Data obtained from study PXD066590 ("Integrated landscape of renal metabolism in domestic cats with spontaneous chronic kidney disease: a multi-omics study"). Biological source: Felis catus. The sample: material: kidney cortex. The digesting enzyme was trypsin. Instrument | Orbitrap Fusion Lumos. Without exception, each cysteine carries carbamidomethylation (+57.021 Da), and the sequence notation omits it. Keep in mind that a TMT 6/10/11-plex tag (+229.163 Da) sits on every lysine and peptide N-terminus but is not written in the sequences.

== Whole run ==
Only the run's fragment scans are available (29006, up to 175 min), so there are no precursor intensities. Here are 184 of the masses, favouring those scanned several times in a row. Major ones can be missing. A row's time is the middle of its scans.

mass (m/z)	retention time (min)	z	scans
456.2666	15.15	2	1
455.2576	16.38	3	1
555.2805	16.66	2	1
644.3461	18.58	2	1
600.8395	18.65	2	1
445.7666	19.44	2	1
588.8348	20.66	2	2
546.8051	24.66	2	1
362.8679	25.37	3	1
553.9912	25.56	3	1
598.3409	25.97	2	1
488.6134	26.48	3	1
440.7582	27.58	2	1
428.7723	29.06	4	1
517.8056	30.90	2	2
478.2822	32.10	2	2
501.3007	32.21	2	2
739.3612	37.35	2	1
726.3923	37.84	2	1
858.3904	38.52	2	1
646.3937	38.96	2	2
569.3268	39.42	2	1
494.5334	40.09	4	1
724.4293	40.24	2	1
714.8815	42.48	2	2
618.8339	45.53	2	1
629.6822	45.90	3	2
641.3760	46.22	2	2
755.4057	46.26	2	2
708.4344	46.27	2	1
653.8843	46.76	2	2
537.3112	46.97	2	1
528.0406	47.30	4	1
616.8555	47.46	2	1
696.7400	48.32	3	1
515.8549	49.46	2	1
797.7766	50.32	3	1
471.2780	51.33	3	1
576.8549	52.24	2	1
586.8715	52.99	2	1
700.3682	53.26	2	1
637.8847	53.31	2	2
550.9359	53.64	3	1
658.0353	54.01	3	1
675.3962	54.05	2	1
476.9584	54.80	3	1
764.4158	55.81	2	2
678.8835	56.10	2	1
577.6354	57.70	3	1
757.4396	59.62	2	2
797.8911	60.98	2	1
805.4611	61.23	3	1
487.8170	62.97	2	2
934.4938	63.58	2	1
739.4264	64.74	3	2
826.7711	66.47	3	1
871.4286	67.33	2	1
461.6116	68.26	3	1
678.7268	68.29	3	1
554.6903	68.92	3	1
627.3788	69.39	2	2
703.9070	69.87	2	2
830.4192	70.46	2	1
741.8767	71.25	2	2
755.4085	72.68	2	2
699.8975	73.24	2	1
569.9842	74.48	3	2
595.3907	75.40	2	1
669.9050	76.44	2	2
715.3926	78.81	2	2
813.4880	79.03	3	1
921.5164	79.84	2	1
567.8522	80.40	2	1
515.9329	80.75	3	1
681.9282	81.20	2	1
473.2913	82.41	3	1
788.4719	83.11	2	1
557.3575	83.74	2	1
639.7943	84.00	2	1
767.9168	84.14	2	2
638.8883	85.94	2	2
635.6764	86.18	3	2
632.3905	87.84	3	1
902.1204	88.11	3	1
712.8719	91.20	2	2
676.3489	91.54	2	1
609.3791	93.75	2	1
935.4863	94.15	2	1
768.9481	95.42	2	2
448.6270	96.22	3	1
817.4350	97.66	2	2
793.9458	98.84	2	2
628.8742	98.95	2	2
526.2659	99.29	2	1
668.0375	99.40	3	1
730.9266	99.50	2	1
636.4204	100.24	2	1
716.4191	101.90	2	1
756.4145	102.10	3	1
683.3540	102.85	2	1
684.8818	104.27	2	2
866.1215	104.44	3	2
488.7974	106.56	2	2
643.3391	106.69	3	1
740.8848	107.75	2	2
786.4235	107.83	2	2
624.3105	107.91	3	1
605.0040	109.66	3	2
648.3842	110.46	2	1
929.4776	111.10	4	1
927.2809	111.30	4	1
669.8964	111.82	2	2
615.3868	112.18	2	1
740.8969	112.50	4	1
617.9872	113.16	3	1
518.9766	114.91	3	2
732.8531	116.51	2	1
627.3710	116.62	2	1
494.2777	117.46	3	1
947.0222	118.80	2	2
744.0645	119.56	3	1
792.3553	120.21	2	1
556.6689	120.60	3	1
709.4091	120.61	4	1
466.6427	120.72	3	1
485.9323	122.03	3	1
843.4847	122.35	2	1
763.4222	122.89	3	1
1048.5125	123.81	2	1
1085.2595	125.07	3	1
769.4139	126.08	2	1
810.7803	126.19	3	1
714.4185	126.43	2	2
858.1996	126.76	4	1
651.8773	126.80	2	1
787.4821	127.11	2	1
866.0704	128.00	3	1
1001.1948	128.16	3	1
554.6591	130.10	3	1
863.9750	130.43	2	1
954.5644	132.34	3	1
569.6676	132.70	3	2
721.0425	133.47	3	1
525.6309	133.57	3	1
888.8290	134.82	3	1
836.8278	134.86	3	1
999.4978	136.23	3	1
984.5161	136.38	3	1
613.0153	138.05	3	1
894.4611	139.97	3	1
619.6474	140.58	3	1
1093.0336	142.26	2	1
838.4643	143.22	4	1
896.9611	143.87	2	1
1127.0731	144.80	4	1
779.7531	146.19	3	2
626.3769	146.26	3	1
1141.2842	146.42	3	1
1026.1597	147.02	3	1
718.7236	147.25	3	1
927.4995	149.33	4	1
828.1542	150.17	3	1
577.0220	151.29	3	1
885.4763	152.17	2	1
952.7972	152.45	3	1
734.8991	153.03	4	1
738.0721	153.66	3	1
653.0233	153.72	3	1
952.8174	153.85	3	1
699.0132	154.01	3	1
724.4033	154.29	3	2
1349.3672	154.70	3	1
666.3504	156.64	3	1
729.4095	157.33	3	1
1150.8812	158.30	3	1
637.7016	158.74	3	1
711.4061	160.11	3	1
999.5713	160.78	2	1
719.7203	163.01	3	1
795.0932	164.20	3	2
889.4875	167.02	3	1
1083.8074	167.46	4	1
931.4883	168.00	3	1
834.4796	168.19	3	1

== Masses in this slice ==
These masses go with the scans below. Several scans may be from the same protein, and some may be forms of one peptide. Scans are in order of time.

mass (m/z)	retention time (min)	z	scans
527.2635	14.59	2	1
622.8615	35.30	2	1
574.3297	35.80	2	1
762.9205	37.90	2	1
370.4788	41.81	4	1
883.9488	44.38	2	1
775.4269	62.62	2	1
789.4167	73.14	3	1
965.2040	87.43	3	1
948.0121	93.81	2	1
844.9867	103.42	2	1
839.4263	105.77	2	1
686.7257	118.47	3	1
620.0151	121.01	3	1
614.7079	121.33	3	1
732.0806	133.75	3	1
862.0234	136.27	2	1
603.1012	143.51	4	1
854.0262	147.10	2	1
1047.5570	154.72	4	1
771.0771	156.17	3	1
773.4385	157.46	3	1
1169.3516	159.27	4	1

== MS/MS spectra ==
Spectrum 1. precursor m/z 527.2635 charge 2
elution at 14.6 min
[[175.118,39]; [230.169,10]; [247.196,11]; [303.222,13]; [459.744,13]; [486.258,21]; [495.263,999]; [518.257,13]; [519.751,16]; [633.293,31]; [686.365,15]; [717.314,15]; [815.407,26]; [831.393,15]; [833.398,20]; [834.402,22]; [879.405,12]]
Annotation:
| m/z | ion |
|---|---|
| 175.12 | y1 +R |
| 879.41 | b6 |
| 686.37 | b5-CH4SO |
| 815.41 | b6-CH4SO |
| 303.22 | a1 |
| 495.26 | p-CH4SO++ |
| 518.26 | p-H2O++ |
| 230.17 | whole tag |
Best candidate: TM[+15.9949]NASER
Match confidence: 60%

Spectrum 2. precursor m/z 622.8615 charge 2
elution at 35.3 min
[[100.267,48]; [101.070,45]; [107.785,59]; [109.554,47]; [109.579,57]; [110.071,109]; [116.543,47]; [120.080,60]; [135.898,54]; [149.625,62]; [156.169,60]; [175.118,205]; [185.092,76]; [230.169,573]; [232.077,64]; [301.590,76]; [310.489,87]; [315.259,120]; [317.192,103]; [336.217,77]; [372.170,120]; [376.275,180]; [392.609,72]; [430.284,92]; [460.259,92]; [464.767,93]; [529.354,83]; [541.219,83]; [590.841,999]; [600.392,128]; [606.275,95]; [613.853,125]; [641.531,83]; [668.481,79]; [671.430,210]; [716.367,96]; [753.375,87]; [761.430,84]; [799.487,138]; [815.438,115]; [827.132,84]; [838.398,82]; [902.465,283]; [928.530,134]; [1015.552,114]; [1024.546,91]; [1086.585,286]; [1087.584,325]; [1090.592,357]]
Annotation:
| m/z | ion |
|---|---|
| 175.12 | y1 +R |
| 317.19 | y3 +AA |
| 716.37 | y7 |
| 815.44 | y8 +V |
| 902.47 | y9 +S |
| 430.28 | b2 +LS |
| 529.35 | b3 +V |
| 600.39 | b4 +A |
| 671.43 | b5 +A |
| 799.49 | b6 +Q |
| 928.53 | b7 +E |
| 315.26 | a1 |
| 613.85 | p-H2O++ |
| 101.07 | imm(Q) |
| 230.17 | whole tag |
Best candidate: LSVAAQEAAR
Match confidence: 99%

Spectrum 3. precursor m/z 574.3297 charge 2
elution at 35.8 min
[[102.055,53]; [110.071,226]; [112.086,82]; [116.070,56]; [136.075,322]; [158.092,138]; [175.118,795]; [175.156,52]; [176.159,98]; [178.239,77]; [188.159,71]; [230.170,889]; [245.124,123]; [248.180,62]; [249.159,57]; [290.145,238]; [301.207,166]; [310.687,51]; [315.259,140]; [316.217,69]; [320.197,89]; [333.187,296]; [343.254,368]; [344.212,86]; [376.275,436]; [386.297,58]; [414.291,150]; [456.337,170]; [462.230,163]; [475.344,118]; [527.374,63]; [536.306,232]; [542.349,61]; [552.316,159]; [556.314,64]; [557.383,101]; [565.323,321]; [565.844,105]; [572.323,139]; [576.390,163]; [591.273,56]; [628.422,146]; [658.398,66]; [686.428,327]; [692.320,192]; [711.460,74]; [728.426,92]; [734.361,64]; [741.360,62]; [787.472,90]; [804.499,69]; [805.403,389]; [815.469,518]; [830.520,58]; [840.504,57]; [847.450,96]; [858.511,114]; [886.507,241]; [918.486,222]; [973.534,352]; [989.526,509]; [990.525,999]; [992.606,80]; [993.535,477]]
Annotation:
| m/z | ion |
|---|---|
| 175.12 | y1 +R |
| 333.19 | y3 +AS |
| 462.23 | y4 +E |
| 591.27 | y5 +E |
| 692.32 | y6 +T |
| 805.40 | y7 +I |
| 343.25 | b1 +L |
| 456.34 | b2 +I |
| 557.38 | b3 +T |
| 686.43 | b4 +E |
| 815.47 | b5 +E |
| 886.51 | b6 +A |
| 973.53 | b7 +S |
| 158.09 | y1-NH3 |
| 245.12 | y2-NH3 |
| 315.26 | a1 |
| 787.47 | a5 |
| 858.51 | a6 |
| 565.32 | p-H2O++ |
| 102.06 | imm(E) |
| 112.09 | imm(R-NH3) |
| 230.17 | whole tag |
Best candidate: LITEEASR
Match confidence: 95%

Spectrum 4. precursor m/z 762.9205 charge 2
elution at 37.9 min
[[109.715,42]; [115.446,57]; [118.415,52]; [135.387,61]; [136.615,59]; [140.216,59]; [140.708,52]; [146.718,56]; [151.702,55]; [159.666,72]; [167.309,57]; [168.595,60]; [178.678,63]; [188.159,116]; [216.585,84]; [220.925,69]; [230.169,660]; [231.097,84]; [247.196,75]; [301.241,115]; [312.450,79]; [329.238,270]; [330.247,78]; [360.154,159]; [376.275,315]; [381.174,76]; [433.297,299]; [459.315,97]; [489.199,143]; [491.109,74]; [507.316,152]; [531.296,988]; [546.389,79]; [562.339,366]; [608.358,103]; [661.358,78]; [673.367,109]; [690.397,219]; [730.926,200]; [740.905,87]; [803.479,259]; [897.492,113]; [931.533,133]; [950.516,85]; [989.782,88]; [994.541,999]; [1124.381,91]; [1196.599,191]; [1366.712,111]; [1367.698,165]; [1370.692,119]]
Annotation:
| m/z | ion |
|---|---|
| 376.28 | y1 +K |
| 507.32 | y2 +M |
| 608.36 | y3 +T |
| 897.49 | y6 +TTS |
| 994.54 | y7 +P |
| 1196.60 | y9 +SD |
| 329.24 | b1 +V |
| 531.30 | b3 +SD |
| 301.24 | a1 |
| 230.17 | whole tag |
Best candidate: VSDPTTSTMK
Match confidence: 99%

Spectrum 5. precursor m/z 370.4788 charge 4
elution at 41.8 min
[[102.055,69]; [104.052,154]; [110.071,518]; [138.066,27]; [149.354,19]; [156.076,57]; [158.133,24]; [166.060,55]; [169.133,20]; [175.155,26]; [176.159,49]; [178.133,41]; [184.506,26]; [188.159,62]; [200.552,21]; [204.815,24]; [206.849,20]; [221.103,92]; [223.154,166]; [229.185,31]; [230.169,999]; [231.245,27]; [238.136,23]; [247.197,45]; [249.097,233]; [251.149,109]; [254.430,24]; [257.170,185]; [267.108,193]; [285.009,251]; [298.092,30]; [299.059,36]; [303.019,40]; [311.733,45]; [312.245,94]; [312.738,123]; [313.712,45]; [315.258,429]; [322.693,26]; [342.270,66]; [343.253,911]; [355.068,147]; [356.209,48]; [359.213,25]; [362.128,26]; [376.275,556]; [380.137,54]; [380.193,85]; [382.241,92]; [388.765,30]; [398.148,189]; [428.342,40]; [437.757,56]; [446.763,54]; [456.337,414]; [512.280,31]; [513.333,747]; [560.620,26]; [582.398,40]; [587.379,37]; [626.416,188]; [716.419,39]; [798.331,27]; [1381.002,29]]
Annotation:
| m/z | ion |
|---|---|
| 376.28 | y1 +K |
| 513.33 | y2 +H |
| 257.17 | y2++ |
| 626.42 | y3 +I |
| 313.71 | y3++ |
| 382.24 | y4++ +H |
| 446.76 | y5++ +E |
| 512.28 | y6++ +M |
| 343.25 | b1 +I |
| 456.34 | b2 +L |
| 587.38 | b3 +M |
| 716.42 | b4 +E |
| 437.76 | y5-H2O++ |
| 315.26 | a1 |
| 428.34 | a2 |
| 223.15 | internal HI-CO |
| 249.10 | internal EH-H2O |
| 251.15 | internal HI |
| 267.11 | internal EH |
| 380.14 | internal MEH-H2O |
| 380.19 | internal EHI |
| 398.15 | internal MEH |
| 102.06 | imm(E) |
| 104.05 | imm(M) |
| 110.07 | imm(H) |
| 230.17 | whole tag |
Best candidate: ILMEHIHK
Match confidence: 99%

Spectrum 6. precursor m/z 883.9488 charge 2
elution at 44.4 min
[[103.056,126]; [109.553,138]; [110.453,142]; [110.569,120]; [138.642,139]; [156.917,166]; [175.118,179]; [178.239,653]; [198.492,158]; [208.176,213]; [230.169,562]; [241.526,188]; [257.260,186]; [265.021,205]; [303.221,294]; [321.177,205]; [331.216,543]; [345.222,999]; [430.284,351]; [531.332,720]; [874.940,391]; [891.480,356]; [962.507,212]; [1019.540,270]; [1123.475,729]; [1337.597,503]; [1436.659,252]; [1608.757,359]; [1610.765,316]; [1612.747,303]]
Annotation:
| m/z | ion |
|---|---|
| 175.12 | y1 +R |
| 345.22 | y3 +IG |
| 1123.48 | y11 |
| 1337.60 | y13 +TI |
| 1436.66 | y14 +V |
| 331.22 | b1 +T |
| 430.28 | b2 +V |
| 531.33 | b3 +T |
| 891.48 | b6 +ISC |
| 962.51 | b7 +A |
| 1019.54 | b8 +G |
| 303.22 | a1 |
| 874.94 | p-H2O++ |
| 230.17 | whole tag |
Best candidate: TVTISCAGSSNDIGR
Match confidence: 99%

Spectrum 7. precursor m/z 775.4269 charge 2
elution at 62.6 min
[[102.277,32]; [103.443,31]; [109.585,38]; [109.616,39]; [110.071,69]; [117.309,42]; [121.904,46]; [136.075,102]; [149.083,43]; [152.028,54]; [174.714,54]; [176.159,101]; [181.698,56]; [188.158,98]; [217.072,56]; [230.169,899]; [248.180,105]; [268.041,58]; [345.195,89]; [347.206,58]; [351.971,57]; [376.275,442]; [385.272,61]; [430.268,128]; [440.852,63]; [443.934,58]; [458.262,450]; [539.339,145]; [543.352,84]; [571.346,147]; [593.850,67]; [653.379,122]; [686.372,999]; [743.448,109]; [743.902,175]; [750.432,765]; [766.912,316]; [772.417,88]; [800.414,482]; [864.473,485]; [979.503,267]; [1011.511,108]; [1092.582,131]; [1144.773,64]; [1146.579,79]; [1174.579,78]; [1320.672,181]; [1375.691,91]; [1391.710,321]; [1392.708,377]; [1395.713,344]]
Annotation:
| m/z | ion |
|---|---|
| 376.28 | y1 +K |
| 539.34 | y2 +Y |
| 653.38 | y3 +N |
| 750.43 | y4 +P |
| 864.47 | y5 +N |
| 979.50 | y6 +D |
| 1092.58 | y7 +I |
| 458.26 | b2 +PM |
| 571.35 | b3 +I |
| 686.37 | b4 +D |
| 800.41 | b5 +N |
| 1011.51 | b7 +PN |
| 1174.58 | b8 +Y |
| 430.27 | a2 |
| 543.35 | a3 |
| 772.42 | a5 |
| 1146.58 | a8 |
| 766.91 | p-NH3++ |
| 136.08 | imm(Y) |
| 230.17 | whole tag |
Best candidate: PMIDNPNYK
Match confidence: 99%

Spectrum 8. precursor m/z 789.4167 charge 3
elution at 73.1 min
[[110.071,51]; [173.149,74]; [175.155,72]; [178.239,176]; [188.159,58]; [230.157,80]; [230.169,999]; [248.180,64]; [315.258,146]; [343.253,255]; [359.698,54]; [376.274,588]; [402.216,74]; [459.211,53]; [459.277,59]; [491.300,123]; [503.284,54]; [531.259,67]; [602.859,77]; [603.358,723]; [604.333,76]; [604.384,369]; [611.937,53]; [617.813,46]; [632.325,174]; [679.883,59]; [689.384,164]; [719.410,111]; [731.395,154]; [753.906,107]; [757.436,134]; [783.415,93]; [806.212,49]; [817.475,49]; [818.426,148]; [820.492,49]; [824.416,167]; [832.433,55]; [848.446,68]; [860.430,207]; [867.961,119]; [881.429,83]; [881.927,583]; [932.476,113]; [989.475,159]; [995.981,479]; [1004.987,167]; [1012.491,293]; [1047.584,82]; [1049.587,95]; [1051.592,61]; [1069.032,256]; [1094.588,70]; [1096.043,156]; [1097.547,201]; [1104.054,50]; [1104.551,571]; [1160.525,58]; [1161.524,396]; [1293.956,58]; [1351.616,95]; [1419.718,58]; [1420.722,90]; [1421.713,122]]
Annotation:
| m/z | ion |
|---|---|
| 376.27 | y1 +K |
| 491.30 | y2 +D |
| 604.38 | y3 +I |
| 719.41 | y4 +D |
| 848.45 | y5 +E |
| 603.36 | y6++ +K |
| 689.38 | y8++ +GD |
| 753.91 | y9++ +E |
| 818.43 | y10++ +E |
| 867.96 | y11++ +V |
| 932.48 | y12++ +E |
| 1012.49 | y13++ +C |
| 343.25 | b1 +L |
| 503.28 | b2 +C |
| 632.33 | b3 +E |
| 731.40 | b4 +V |
| 860.43 | b5 +E |
| 989.48 | b6 +E |
| 1161.52 | b8 +GD |
| 824.42 | b10++ +KE |
| 881.93 | b11++ +D |
| 995.98 | b13++ +ID |
| 315.26 | a1 |
| 604.33 | a3 |
| 783.42 | p-H2O+++ |
| 230.17 | whole tag |
Best candidate: LCEVEEGDKEDIDK
Match confidence: 99%

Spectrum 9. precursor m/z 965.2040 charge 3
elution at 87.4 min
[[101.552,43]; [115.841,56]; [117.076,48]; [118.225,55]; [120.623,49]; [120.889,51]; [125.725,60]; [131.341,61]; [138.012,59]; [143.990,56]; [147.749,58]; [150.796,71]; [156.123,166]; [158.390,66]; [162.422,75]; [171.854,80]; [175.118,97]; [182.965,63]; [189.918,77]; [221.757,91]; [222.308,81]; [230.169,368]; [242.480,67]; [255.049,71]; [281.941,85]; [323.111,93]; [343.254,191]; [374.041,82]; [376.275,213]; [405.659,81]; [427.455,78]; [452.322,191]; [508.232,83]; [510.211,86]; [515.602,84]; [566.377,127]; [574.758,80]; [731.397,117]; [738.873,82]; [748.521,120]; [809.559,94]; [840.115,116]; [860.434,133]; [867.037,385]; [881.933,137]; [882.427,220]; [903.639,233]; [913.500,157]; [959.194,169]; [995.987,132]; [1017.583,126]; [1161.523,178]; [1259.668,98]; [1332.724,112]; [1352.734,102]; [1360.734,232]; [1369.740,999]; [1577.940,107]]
Compared with scan 8, the neutral mass is about 527.36 Da heavier. Recurring here: that scan's b1, b4, b5, b8, b11++, b13++ and y1. Shifted by that mass, divided by the ion's charge: scan 8's y6++ to 867.04 (y9++ here), y9++ to 1017.58 (y12++ here).
Annotation:
| m/z | ion |
|---|---|
| 376.28 | y1 +K |
| 903.64 | y4 +KAV |
| 452.32 | y4++ |
| 566.38 | y6++ +ID |
| 867.04 | y9++ +KED |
| 1017.58 | y12++ +EGD |
| 343.25 | b1 +L |
| 731.40 | b4 +CEV |
| 860.43 | b5 +E |
| 1161.52 | b8 +EGD |
| 881.93 | b11++ +KED |
| 995.99 | b13++ +ID |
| 1259.67 | b16++ +KAV |
| 959.19 | p-H2O+++ |
| 230.17 | whole tag |
Best candidate: LCEVEEGDKEDIDKAVK
Match confidence: 90%

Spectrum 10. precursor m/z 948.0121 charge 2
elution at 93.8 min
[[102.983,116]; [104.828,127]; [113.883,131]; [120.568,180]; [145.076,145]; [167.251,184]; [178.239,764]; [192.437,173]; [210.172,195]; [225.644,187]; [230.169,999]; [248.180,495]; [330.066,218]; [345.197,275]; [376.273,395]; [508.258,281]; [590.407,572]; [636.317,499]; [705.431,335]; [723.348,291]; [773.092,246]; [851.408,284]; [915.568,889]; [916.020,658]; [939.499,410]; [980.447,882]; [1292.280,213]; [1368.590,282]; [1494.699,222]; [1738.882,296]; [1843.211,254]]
Annotation:
| m/z | ion |
|---|---|
| 376.27 | y1 +K |
| 590.41 | y3 +LT |
| 705.43 | y4 +D |
| 915.57 | y6 +PL |
| 345.20 | b1 +D |
| 508.26 | b2 +Y |
| 636.32 | b3 +Q |
| 723.35 | b4 +S |
| 851.41 | b5 +Q |
| 980.45 | b6 +E |
| 939.50 | p-NH3++ |
| 230.17 | whole tag |
Best candidate: DYQSQEPLDLTK
Match confidence: 99%

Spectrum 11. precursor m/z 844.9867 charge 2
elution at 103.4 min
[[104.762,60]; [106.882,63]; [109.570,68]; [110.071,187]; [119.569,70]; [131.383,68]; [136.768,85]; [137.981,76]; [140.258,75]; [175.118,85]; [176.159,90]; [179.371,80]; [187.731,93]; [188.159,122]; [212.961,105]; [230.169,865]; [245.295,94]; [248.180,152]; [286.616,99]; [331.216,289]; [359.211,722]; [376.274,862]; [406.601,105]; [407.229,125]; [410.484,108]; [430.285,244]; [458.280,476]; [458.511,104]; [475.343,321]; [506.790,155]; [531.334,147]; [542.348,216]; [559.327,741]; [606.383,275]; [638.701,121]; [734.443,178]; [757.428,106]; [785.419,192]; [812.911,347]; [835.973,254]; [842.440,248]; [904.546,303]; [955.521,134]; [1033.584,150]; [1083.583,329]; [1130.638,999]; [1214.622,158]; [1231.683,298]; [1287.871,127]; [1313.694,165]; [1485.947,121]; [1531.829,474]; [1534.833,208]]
Annotation: none
Best candidate: not identified

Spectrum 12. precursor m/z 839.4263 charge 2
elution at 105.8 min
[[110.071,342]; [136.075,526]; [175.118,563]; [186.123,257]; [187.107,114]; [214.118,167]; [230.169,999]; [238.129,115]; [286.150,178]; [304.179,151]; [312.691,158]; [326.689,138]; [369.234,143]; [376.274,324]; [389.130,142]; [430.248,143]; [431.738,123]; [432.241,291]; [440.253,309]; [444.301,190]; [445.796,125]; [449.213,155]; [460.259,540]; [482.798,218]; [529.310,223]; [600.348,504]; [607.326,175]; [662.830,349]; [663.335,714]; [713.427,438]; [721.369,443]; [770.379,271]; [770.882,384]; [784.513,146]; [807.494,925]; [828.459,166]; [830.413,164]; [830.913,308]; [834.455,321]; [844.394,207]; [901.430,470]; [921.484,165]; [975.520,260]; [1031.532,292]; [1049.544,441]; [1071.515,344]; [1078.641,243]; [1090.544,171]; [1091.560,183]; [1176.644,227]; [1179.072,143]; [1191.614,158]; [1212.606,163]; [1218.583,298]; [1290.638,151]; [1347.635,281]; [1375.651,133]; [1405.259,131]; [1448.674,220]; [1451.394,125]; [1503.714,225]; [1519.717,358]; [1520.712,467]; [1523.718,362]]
Annotation:
| m/z | ion |
|---|---|
| 175.12 | y1 +R |
| 844.39 | y6 |
| 1071.52 | y8 +NL |
| 1218.58 | y9 +F |
| 1347.64 | y10 +E |
| 460.26 | b2 +TE |
| 607.33 | b3 +F |
| 721.37 | b4 +N |
| 834.46 | b5 +L |
| 921.48 | b6 +S |
| 1049.54 | b7 +Q |
| 1212.61 | b8 +Y |
| 1503.71 | b10 +YQ |
| 286.15 | y2-NH3 |
| 449.21 | y3-NH3 |
| 1031.53 | b7-H2O |
| 830.41 | p-H2O++ |
| 830.91 | p-NH3++ |
| 136.08 | imm(Y) |
| 230.17 | whole tag |
Best candidate: TEFNLSQYYQR
Match confidence: 99%
Further peaks fit a co-eluting peptide: REHINLGCDVDFDIAGPSIR [z=3] - y5 529.31, y6 600.35, y7 713.43, y8 828.46, y9 975.52, y10 1090.54

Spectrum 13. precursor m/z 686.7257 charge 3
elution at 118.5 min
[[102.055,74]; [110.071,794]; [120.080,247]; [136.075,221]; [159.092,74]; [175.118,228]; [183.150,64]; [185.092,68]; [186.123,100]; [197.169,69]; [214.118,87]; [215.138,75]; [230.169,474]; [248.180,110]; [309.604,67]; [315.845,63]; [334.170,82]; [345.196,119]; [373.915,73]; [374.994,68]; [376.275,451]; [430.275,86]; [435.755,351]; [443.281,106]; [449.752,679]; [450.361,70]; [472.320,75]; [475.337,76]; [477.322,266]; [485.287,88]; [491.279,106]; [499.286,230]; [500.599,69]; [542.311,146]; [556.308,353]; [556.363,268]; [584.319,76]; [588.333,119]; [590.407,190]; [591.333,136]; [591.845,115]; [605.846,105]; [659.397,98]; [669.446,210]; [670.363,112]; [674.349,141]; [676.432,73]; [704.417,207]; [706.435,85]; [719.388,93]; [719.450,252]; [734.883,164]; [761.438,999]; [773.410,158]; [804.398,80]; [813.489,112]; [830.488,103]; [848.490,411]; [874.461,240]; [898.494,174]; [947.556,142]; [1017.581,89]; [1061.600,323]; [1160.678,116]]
Annotation:
| m/z | ion |
|---|---|
| 376.28 | y1 +K |
| 477.32 | y2 +T |
| 590.41 | y3 +I |
| 719.45 | y4 +E |
| 848.49 | y5 +E |
| 947.56 | y6 +V |
| 1061.60 | y7 +N |
| 1160.68 | y8 +V |
| 345.20 | b1 +D |
| 591.33 | b3 +VF |
| 704.42 | b4 +L |
| 761.44 | b5 +G |
| 898.49 | b6 +H |
| 449.75 | b6++ |
| 499.29 | b7++ +V |
| 556.31 | b8++ +N |
| 605.85 | b9++ +V |
| 670.36 | b10++ +E |
| 734.88 | b11++ +E |
| 830.49 | y5-H2O |
| 186.12 | internal VN-CO |
| 214.12 | internal VN |
| 215.14 | internal IT |
| 102.06 | imm(E) |
| 110.07 | imm(H) |
| 120.08 | imm(F) |
| 230.17 | whole tag |
Best candidate: DVFLGHVNVEEITK
Match confidence: 99%
Further peaks fit a co-eluting peptide: GVGIISEGNETVEDIAAR [z=3] - y1 175.12, y4 430.28, b3 443.28, b4 556.36, b5 669.45, y6 674.35, y7 773.41, y8 874.46

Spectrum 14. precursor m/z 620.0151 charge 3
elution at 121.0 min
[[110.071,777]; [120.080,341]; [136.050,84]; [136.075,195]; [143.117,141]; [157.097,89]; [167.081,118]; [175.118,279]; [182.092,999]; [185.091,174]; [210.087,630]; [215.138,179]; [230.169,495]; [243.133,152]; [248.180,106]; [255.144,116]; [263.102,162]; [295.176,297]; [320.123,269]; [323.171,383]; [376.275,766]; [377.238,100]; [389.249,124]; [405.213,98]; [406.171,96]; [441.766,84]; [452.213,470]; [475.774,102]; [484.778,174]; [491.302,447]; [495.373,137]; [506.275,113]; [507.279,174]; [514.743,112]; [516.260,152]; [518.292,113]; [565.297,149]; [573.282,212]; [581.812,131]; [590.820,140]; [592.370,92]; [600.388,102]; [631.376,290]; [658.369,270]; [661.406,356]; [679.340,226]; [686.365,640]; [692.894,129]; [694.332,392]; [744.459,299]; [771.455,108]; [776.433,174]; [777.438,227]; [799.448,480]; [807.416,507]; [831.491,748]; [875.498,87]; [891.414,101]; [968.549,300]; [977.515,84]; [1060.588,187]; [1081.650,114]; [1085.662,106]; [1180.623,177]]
Annotation:
| m/z | ion |
|---|---|
| 376.28 | y1 +K |
| 491.30 | y2 +D |
| 661.41 | y4 +GI |
| 776.43 | y5 +D |
| 875.50 | y6 +V |
| 516.26 | b3 +GND |
| 573.28 | b4 +G |
| 686.37 | b5 +L |
| 799.45 | b6 +L |
| 658.37 | a5 |
| 771.46 | a6 |
| 230.17 | whole tag |
Best candidate: GNDGLLPSVDGIDK
Match confidence: 99%

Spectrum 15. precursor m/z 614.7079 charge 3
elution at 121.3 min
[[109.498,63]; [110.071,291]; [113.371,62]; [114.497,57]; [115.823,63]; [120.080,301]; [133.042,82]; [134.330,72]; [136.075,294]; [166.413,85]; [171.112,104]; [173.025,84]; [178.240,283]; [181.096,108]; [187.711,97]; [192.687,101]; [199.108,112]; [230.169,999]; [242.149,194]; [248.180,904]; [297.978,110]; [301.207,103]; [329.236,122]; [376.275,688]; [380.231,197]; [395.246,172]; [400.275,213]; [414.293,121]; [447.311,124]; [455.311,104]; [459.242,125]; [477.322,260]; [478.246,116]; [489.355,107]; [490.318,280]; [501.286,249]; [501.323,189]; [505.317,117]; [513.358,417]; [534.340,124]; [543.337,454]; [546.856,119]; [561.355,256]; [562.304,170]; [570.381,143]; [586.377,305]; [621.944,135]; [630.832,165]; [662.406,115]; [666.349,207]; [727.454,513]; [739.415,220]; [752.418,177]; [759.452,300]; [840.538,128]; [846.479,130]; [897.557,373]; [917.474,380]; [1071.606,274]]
Annotation:
| m/z | ion |
|---|---|
| 376.28 | y1 +K |
| 490.32 | y2 +N |
| 561.36 | y3 +A |
| 662.41 | y4 +T |
| 759.45 | y5 +P |
| 380.23 | y5++ |
| 846.48 | y6 +S |
| 501.29 | b3 +EAA |
| 727.45 | b5 +LI |
| 840.54 | b6 +L |
| 897.56 | b7 +G |
| 230.17 | whole tag |
Best candidate: EAALILGVSPTANK
Match confidence: 99%

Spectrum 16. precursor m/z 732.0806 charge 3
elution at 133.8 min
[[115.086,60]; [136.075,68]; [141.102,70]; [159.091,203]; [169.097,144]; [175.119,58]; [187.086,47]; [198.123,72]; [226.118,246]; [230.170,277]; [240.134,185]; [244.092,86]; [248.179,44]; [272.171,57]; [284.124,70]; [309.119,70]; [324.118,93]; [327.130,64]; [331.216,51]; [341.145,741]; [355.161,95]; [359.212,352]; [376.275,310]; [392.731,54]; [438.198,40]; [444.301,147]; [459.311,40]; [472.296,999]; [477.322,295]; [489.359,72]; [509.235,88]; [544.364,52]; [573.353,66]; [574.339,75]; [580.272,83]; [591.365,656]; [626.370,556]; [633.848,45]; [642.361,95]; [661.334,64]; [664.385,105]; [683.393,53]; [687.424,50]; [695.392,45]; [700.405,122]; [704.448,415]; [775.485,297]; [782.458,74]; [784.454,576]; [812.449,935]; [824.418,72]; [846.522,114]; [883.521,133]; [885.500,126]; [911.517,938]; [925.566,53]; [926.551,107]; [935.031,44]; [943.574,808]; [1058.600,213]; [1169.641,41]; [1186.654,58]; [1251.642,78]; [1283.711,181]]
Annotation:
| m/z | ion |
|---|---|
| 376.28 | y1 +K |
| 477.32 | y2 +T |
| 591.37 | y3 +N |
| 704.45 | y4 +L |
| 775.49 | y5 +A |
| 846.52 | y6 +A |
| 943.57 | y7 +P |
| 1058.60 | y8 +D |
| 1186.65 | y9 +Q |
| 1283.71 | y10 +P |
| 642.36 | y10++ |
| 359.21 | b1 +E |
| 472.30 | b2 +I |
| 626.37 | b4 +PG |
| 812.45 | b5 +W |
| 911.52 | b6 +V |
| 459.31 | y2-H2O |
| 573.35 | y3-H2O |
| 574.34 | y3-NH3 |
| 687.42 | y4-NH3 |
| 925.57 | y7-H2O |
| 926.55 | y7-NH3 |
| 1169.64 | y9-NH3 |
| 633.85 | y10-NH3++ |
| 331.22 | a1 |
| 444.30 | a2 |
| 784.45 | a5 |
| 883.52 | a6 |
| 141.10 | internal PA-CO |
| 169.10 | internal PA |
| 198.12 | internal PQ-CO |
| 226.12 | internal PQ |
| 240.13 | internal PAA |
| 244.09 | internal QD |
| 284.12 | internal DPA |
| 341.15 | internal PQD |
| 355.16 | internal DPAA |
| 438.20 | internal PQDP |
| 509.24 | internal PQDPA |
| 580.27 | internal PQDPAA |
| 159.09 | imm(W) |
| 230.17 | whole tag |
Best candidate: EIPGWVPQDPAALNTK
Match confidence: 99%

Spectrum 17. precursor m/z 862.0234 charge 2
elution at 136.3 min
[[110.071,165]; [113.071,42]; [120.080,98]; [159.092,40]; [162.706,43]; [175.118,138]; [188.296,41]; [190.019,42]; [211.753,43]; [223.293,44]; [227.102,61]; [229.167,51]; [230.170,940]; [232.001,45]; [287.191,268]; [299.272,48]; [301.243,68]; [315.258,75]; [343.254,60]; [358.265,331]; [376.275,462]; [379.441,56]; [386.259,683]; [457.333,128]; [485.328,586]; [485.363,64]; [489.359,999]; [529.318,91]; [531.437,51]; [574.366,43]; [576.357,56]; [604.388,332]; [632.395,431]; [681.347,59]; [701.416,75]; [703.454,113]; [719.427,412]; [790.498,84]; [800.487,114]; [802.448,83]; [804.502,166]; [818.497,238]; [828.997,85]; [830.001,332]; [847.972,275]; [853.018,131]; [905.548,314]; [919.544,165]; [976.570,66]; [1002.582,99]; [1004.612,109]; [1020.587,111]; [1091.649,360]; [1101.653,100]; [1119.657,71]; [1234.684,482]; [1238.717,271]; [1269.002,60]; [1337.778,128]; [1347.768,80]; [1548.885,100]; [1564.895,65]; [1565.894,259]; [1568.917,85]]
Annotation:
| m/z | ion |
|---|---|
| 376.28 | y1 +K |
| 489.36 | y2 +L |
| 604.39 | y3 +D |
| 703.45 | y4 +V |
| 804.50 | y5 +T |
| 905.55 | y6 +T |
| 1004.61 | y7 +V |
| 1091.65 | y8 +S |
| 1238.72 | y9 +F |
| 1337.78 | y10 +V |
| 287.19 | b1 +G |
| 386.26 | b2 +V |
| 485.33 | b3 +V |
| 632.40 | b4 +F |
| 719.43 | b5 +S |
| 818.50 | b6 +V |
| 919.54 | b7 +T |
| 1020.59 | b8 +T |
| 1119.66 | b9 +V |
| 1234.68 | b10 +D |
| 1347.77 | b11 +L |
| 701.42 | b5-H2O |
| 800.49 | b6-H2O |
| 1002.58 | b8-H2O |
| 1101.65 | b9-H2O |
| 358.27 | a2 |
| 457.33 | a3 |
| 790.50 | a6 |
| 853.02 | p-H2O++ |
| 120.08 | imm(F) |
| 230.17 | whole tag |
Best candidate: GVVFSVTTVDLK
Match confidence: 99%

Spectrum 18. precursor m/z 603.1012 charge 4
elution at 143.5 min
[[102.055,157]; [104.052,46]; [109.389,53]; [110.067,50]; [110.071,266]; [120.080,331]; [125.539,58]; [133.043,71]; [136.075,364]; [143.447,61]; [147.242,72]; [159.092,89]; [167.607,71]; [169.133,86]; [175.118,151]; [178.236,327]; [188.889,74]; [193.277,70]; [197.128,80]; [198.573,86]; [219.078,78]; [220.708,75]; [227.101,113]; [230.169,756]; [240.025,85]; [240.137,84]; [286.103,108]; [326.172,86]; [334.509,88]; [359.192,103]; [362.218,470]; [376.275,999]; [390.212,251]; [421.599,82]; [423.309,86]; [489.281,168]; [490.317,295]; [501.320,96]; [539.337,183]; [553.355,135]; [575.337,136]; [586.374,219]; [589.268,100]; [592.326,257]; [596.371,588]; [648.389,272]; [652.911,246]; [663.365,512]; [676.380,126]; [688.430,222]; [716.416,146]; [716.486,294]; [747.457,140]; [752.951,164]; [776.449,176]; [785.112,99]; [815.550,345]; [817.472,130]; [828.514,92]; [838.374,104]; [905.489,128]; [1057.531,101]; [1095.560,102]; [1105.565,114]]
Annotation:
| m/z | ion |
|---|---|
| 376.28 | y1 +K |
| 596.37 | y6++ |
| 652.91 | y7++ +L |
| 688.43 | y8++ +A |
| 752.95 | y9++ +E |
| 817.47 | y10++ +E |
| 592.33 | b3 +AYQ |
| 663.37 | b4 +A |
| 776.45 | b5 +L |
| 905.49 | b6 +E |
| 1105.57 | b8 +EA |
| 102.06 | imm(E) |
| 136.08 | imm(Y) |
| 230.17 | whole tag |
Best candidate: AYQALEEALSEEIKK
Match confidence: 99%

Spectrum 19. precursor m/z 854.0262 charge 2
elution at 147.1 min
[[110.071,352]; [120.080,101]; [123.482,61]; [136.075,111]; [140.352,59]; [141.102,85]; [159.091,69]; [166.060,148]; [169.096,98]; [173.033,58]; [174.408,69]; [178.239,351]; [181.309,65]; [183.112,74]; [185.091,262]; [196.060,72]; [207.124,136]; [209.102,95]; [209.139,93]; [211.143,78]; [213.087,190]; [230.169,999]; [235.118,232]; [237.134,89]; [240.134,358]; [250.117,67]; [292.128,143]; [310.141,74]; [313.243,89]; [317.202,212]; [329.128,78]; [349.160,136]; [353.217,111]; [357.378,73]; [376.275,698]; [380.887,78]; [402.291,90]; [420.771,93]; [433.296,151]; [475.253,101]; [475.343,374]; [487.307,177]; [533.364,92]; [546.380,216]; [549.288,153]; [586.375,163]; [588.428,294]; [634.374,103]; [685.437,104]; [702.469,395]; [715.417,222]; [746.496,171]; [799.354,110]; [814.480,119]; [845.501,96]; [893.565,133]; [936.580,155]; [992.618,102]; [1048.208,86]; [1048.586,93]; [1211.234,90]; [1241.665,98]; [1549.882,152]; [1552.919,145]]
Annotation:
| m/z | ion |
|---|---|
| 376.28 | y1 +K |
| 546.38 | y3 +GI |
| 746.50 | y5 +SL |
| 893.57 | y6 +F |
| 317.20 | b1 +S |
| 487.31 | b3 +IG |
| 586.38 | b4 +V |
| 715.42 | b5 +E |
| 814.48 | b6 +V |
| 1048.59 | b8 +FS |
| 402.29 | a2 |
| 475.25 | internal VEVF |
| 120.08 | imm(F) |
| 230.17 | whole tag |
Best candidate: SIGVEVFSLGIK
Match confidence: 99%

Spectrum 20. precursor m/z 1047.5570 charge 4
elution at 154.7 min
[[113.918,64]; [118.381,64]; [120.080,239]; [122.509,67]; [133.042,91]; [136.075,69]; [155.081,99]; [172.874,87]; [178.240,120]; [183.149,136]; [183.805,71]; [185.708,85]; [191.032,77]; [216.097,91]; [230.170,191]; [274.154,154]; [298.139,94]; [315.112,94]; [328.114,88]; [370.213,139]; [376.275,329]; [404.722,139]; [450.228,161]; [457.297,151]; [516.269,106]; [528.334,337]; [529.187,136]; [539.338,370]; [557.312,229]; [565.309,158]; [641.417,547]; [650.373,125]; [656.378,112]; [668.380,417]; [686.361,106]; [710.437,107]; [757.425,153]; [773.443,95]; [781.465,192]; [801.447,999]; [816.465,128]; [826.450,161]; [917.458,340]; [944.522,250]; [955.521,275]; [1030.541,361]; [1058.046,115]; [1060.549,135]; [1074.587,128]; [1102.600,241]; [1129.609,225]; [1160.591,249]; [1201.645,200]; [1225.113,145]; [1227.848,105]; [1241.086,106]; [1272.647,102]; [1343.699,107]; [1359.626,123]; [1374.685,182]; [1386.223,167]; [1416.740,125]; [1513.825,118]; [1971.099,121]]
Annotation:
| m/z | ion |
|---|---|
| 376.28 | y1 +K |
| 539.34 | y2 +Y |
| 668.38 | y3 +E |
| 781.47 | y4 +I |
| 944.52 | y5 +Y |
| 1129.61 | y7 +GQ |
| 565.31 | y7++ |
| 1374.69 | y9 +NM |
| 1386.22 | y19++ |
| 457.30 | b2 +LN |
| 528.33 | b3 +A |
| 641.42 | b4 +I |
| 801.45 | b5 +C |
| 955.52 | b7 +PG |
| 1102.60 | b8 +F |
| 1201.65 | b9 +V |
| 1416.74 | b11 +NT |
| 650.37 | y3-H2O |
| 1272.65 | y17-NH3++ |
| 155.08 | internal PG |
| 216.10 | internal NT |
| 315.11 | internal CPG |
| 120.08 | imm(F) |
| 133.04 | imm(C(cam)) |
| 136.08 | imm(Y) |
| 230.17 | whole tag |
Best candidate: LNAICPGFVNTPILESIEKEENMGQYIEYK
Match confidence: 99%
Further peaks fit a co-eluting peptide: TPEVTCLVVDLGPDDSNVQITWFVDNTEMHTAK [z=4] - b3 557.31, b4 656.38, b5 757.43, b6 917.46, b7 1030.54, y8 1160.59, b10 1343.70

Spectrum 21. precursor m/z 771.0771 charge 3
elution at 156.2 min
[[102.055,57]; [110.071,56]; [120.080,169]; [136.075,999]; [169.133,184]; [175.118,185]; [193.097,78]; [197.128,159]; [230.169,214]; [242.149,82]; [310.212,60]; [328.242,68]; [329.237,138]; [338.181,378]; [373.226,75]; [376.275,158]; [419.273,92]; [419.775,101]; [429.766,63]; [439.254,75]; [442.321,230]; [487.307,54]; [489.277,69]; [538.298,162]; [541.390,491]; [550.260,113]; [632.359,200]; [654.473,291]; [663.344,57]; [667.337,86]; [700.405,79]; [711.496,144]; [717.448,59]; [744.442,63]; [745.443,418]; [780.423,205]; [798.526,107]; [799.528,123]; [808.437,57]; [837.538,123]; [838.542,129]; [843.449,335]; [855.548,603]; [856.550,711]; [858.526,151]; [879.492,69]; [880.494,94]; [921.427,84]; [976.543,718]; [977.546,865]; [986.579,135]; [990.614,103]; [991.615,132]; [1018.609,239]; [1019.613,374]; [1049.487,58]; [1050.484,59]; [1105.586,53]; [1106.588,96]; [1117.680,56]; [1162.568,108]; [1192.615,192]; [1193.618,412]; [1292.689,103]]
Annotation:
| m/z | ion |
|---|---|
| 175.12 | y1 +R |
| 338.18 | y2 +Y |
| 550.26 | y4 +PD |
| 663.34 | y5 +I |
| 921.43 | y7 +EE |
| 1049.49 | y8 +Q |
| 1162.57 | y9 +I |
| 632.36 | b4 |
| 745.44 | b5 +L |
| 858.53 | b6 +L |
| 986.58 | b7 +Q |
| 717.45 | a5 |
| 102.06 | imm(E) |
| 120.08 | imm(F) |
| 136.08 | imm(Y) |
| 230.17 | whole tag |
| 1050.48 | y8 M+1 |
Best candidate: ASPFLLQYIQEEIPDYR
Match confidence: 99%
Further peaks fit a co-eluting peptide: VLVLGSGYVSEPVLEYLSR [z=3] - b2 442.32, y4 538.30, b3 541.39, b4 654.47, y5 667.34, b5 711.50, y6 780.42, b6 798.53, b7 855.55, y7 879.49, y8 976.54, b8 1018.61, y9 1105.59, b9 1117.68, y10 1192.62

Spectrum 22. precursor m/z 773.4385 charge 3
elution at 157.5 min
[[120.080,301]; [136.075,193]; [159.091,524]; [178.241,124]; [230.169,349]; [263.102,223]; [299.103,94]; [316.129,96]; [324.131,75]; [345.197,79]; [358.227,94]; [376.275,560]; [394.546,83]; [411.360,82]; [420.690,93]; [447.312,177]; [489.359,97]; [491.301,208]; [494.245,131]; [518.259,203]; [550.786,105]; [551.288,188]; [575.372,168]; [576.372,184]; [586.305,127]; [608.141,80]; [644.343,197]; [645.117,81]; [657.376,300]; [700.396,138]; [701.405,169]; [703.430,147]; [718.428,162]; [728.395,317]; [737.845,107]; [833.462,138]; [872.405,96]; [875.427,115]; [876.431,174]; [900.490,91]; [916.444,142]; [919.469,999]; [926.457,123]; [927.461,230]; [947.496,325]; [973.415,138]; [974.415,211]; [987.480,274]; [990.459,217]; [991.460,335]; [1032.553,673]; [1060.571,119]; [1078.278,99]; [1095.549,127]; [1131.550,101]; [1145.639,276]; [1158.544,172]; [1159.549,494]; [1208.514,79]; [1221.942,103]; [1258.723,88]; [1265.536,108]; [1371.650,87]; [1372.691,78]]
Annotation:
| m/z | ion |
|---|---|
| 376.28 | y1 +K |
| 491.30 | y2 +D |
| 718.43 | y4 +NL |
| 833.46 | y5 +D |
| 947.50 | y6 +N |
| 1060.57 | y7 +I |
| 657.38 | b4 |
| 919.47 | b6 +FD |
| 1032.55 | b7 +L |
| 1145.64 | b8 +I |
| 1258.72 | b9 +I |
| 701.41 | y4-NH3 |
| 120.08 | imm(F) |
| 230.17 | whole tag |
Best candidate: EQGLFDLIIINDNLDK
Match confidence: 99%

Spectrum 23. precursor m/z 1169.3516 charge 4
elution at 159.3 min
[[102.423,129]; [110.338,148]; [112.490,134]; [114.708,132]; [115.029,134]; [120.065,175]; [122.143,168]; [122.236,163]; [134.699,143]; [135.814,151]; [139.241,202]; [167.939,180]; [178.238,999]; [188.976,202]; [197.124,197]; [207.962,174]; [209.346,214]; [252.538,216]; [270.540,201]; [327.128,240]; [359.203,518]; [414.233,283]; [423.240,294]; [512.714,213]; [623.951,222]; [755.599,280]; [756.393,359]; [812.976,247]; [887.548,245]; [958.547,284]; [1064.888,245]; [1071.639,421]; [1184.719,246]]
Annotation:
| m/z | ion |
|---|---|
| 359.20 | y3 +PSR |
| 756.39 | y7 |
| 423.24 | b5++ |
| 958.55 | b6 +L |
| 1071.64 | b7 +I |
| 1184.72 | b8 +L |
| 414.23 | b5-H2O++ |
| 327.13 | internal NPD |
Best candidate: THLYTLILNPDNSFEILVDQSVVNSGNLLNDM[+15.9949]TPSVNPSR with an M+2 precursor
Match confidence: 55%

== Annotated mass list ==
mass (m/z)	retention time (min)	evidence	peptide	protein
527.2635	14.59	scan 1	TM[+15.9949]NASER (uncertain)	ALDH1A1, if the peptide is right
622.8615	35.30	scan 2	LSVAAQEAAR	PYGM
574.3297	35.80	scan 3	LITEEASR	IDH3A
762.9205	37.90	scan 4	VSDPTTSTMK	COL12A1
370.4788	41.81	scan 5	ILMEHIHK	RPL19
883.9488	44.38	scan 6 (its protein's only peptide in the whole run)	TVTISCAGSSNDIGR	Ig lambda variable (A0A291NHA0) (rests on one peptide)
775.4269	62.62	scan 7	PMIDNPNYK	CANX
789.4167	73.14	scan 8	LCEVEEGDKEDIDK	ALDH1A1
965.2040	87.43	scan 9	LCEVEEGDKEDIDKAVK	ALDH1A1
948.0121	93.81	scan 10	DYQSQEPLDLTK	COBLL1
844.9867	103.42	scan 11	no label	-
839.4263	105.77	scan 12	TEFNLSQYYQR	COL12A1
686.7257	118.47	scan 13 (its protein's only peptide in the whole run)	DVFLGHVNVEEITK	C1R (rests on one peptide)
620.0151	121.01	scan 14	GNDGLLPSVDGIDK	COBLL1
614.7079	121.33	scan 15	EAALILGVSPTANK	DNAJC19
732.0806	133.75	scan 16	EIPGWVPQDPAALNTK	AZGP1
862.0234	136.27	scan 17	GVVFSVTTVDLK	CLIC4
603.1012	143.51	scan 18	AYQALEEALSEEIKK	GUK1
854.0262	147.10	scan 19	SIGVEVFSLGIK	COL12A1
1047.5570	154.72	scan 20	LNAICPGFVNTPILESIEKEENMGQYIEYK	HIBADH
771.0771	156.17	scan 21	ASPFLLQYIQEEIPDYR	PRPSAP1 (or a close relative)
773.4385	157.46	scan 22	EQGLFDLIIINDNLDK	GUK1
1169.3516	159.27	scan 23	THLYTLILNPDNSFEILVDQSVVNSGNLLNDM[+15.9949]TPSVNPSR with an M+2 precursor (uncertain)	CANX, if the peptide is right

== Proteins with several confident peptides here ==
- Scans 4, 12 and 19: 3 peptides of Collagen type XII alpha 1 chain (COL12A1, A0ABI7XGY5). These scans cover residues 190-200, 266-277 and 822-831 of its 3062 residues.
- Scans 8 and 9: 2 peptides of Aldehyde dehydrogenase domain-containing protein (ALDH1A1, A0ABI7Y9T4). These scans cover residues 49-65 of its 501 residues. Scan 1 may belong here too.
- Scans 10 and 14: 2 peptides of Cordon-bleu ubiquitin-like domain-containing protein (COBLL1, A0ABI7ZK83). These scans cover residues 268-279 and 813-826 of its 1258 residues.
- Scans 18 and 22: 2 peptides of guanylate kinase (GUK1, A0ABI7ZRL9). These scans cover residues 261-291 of its 298 residues.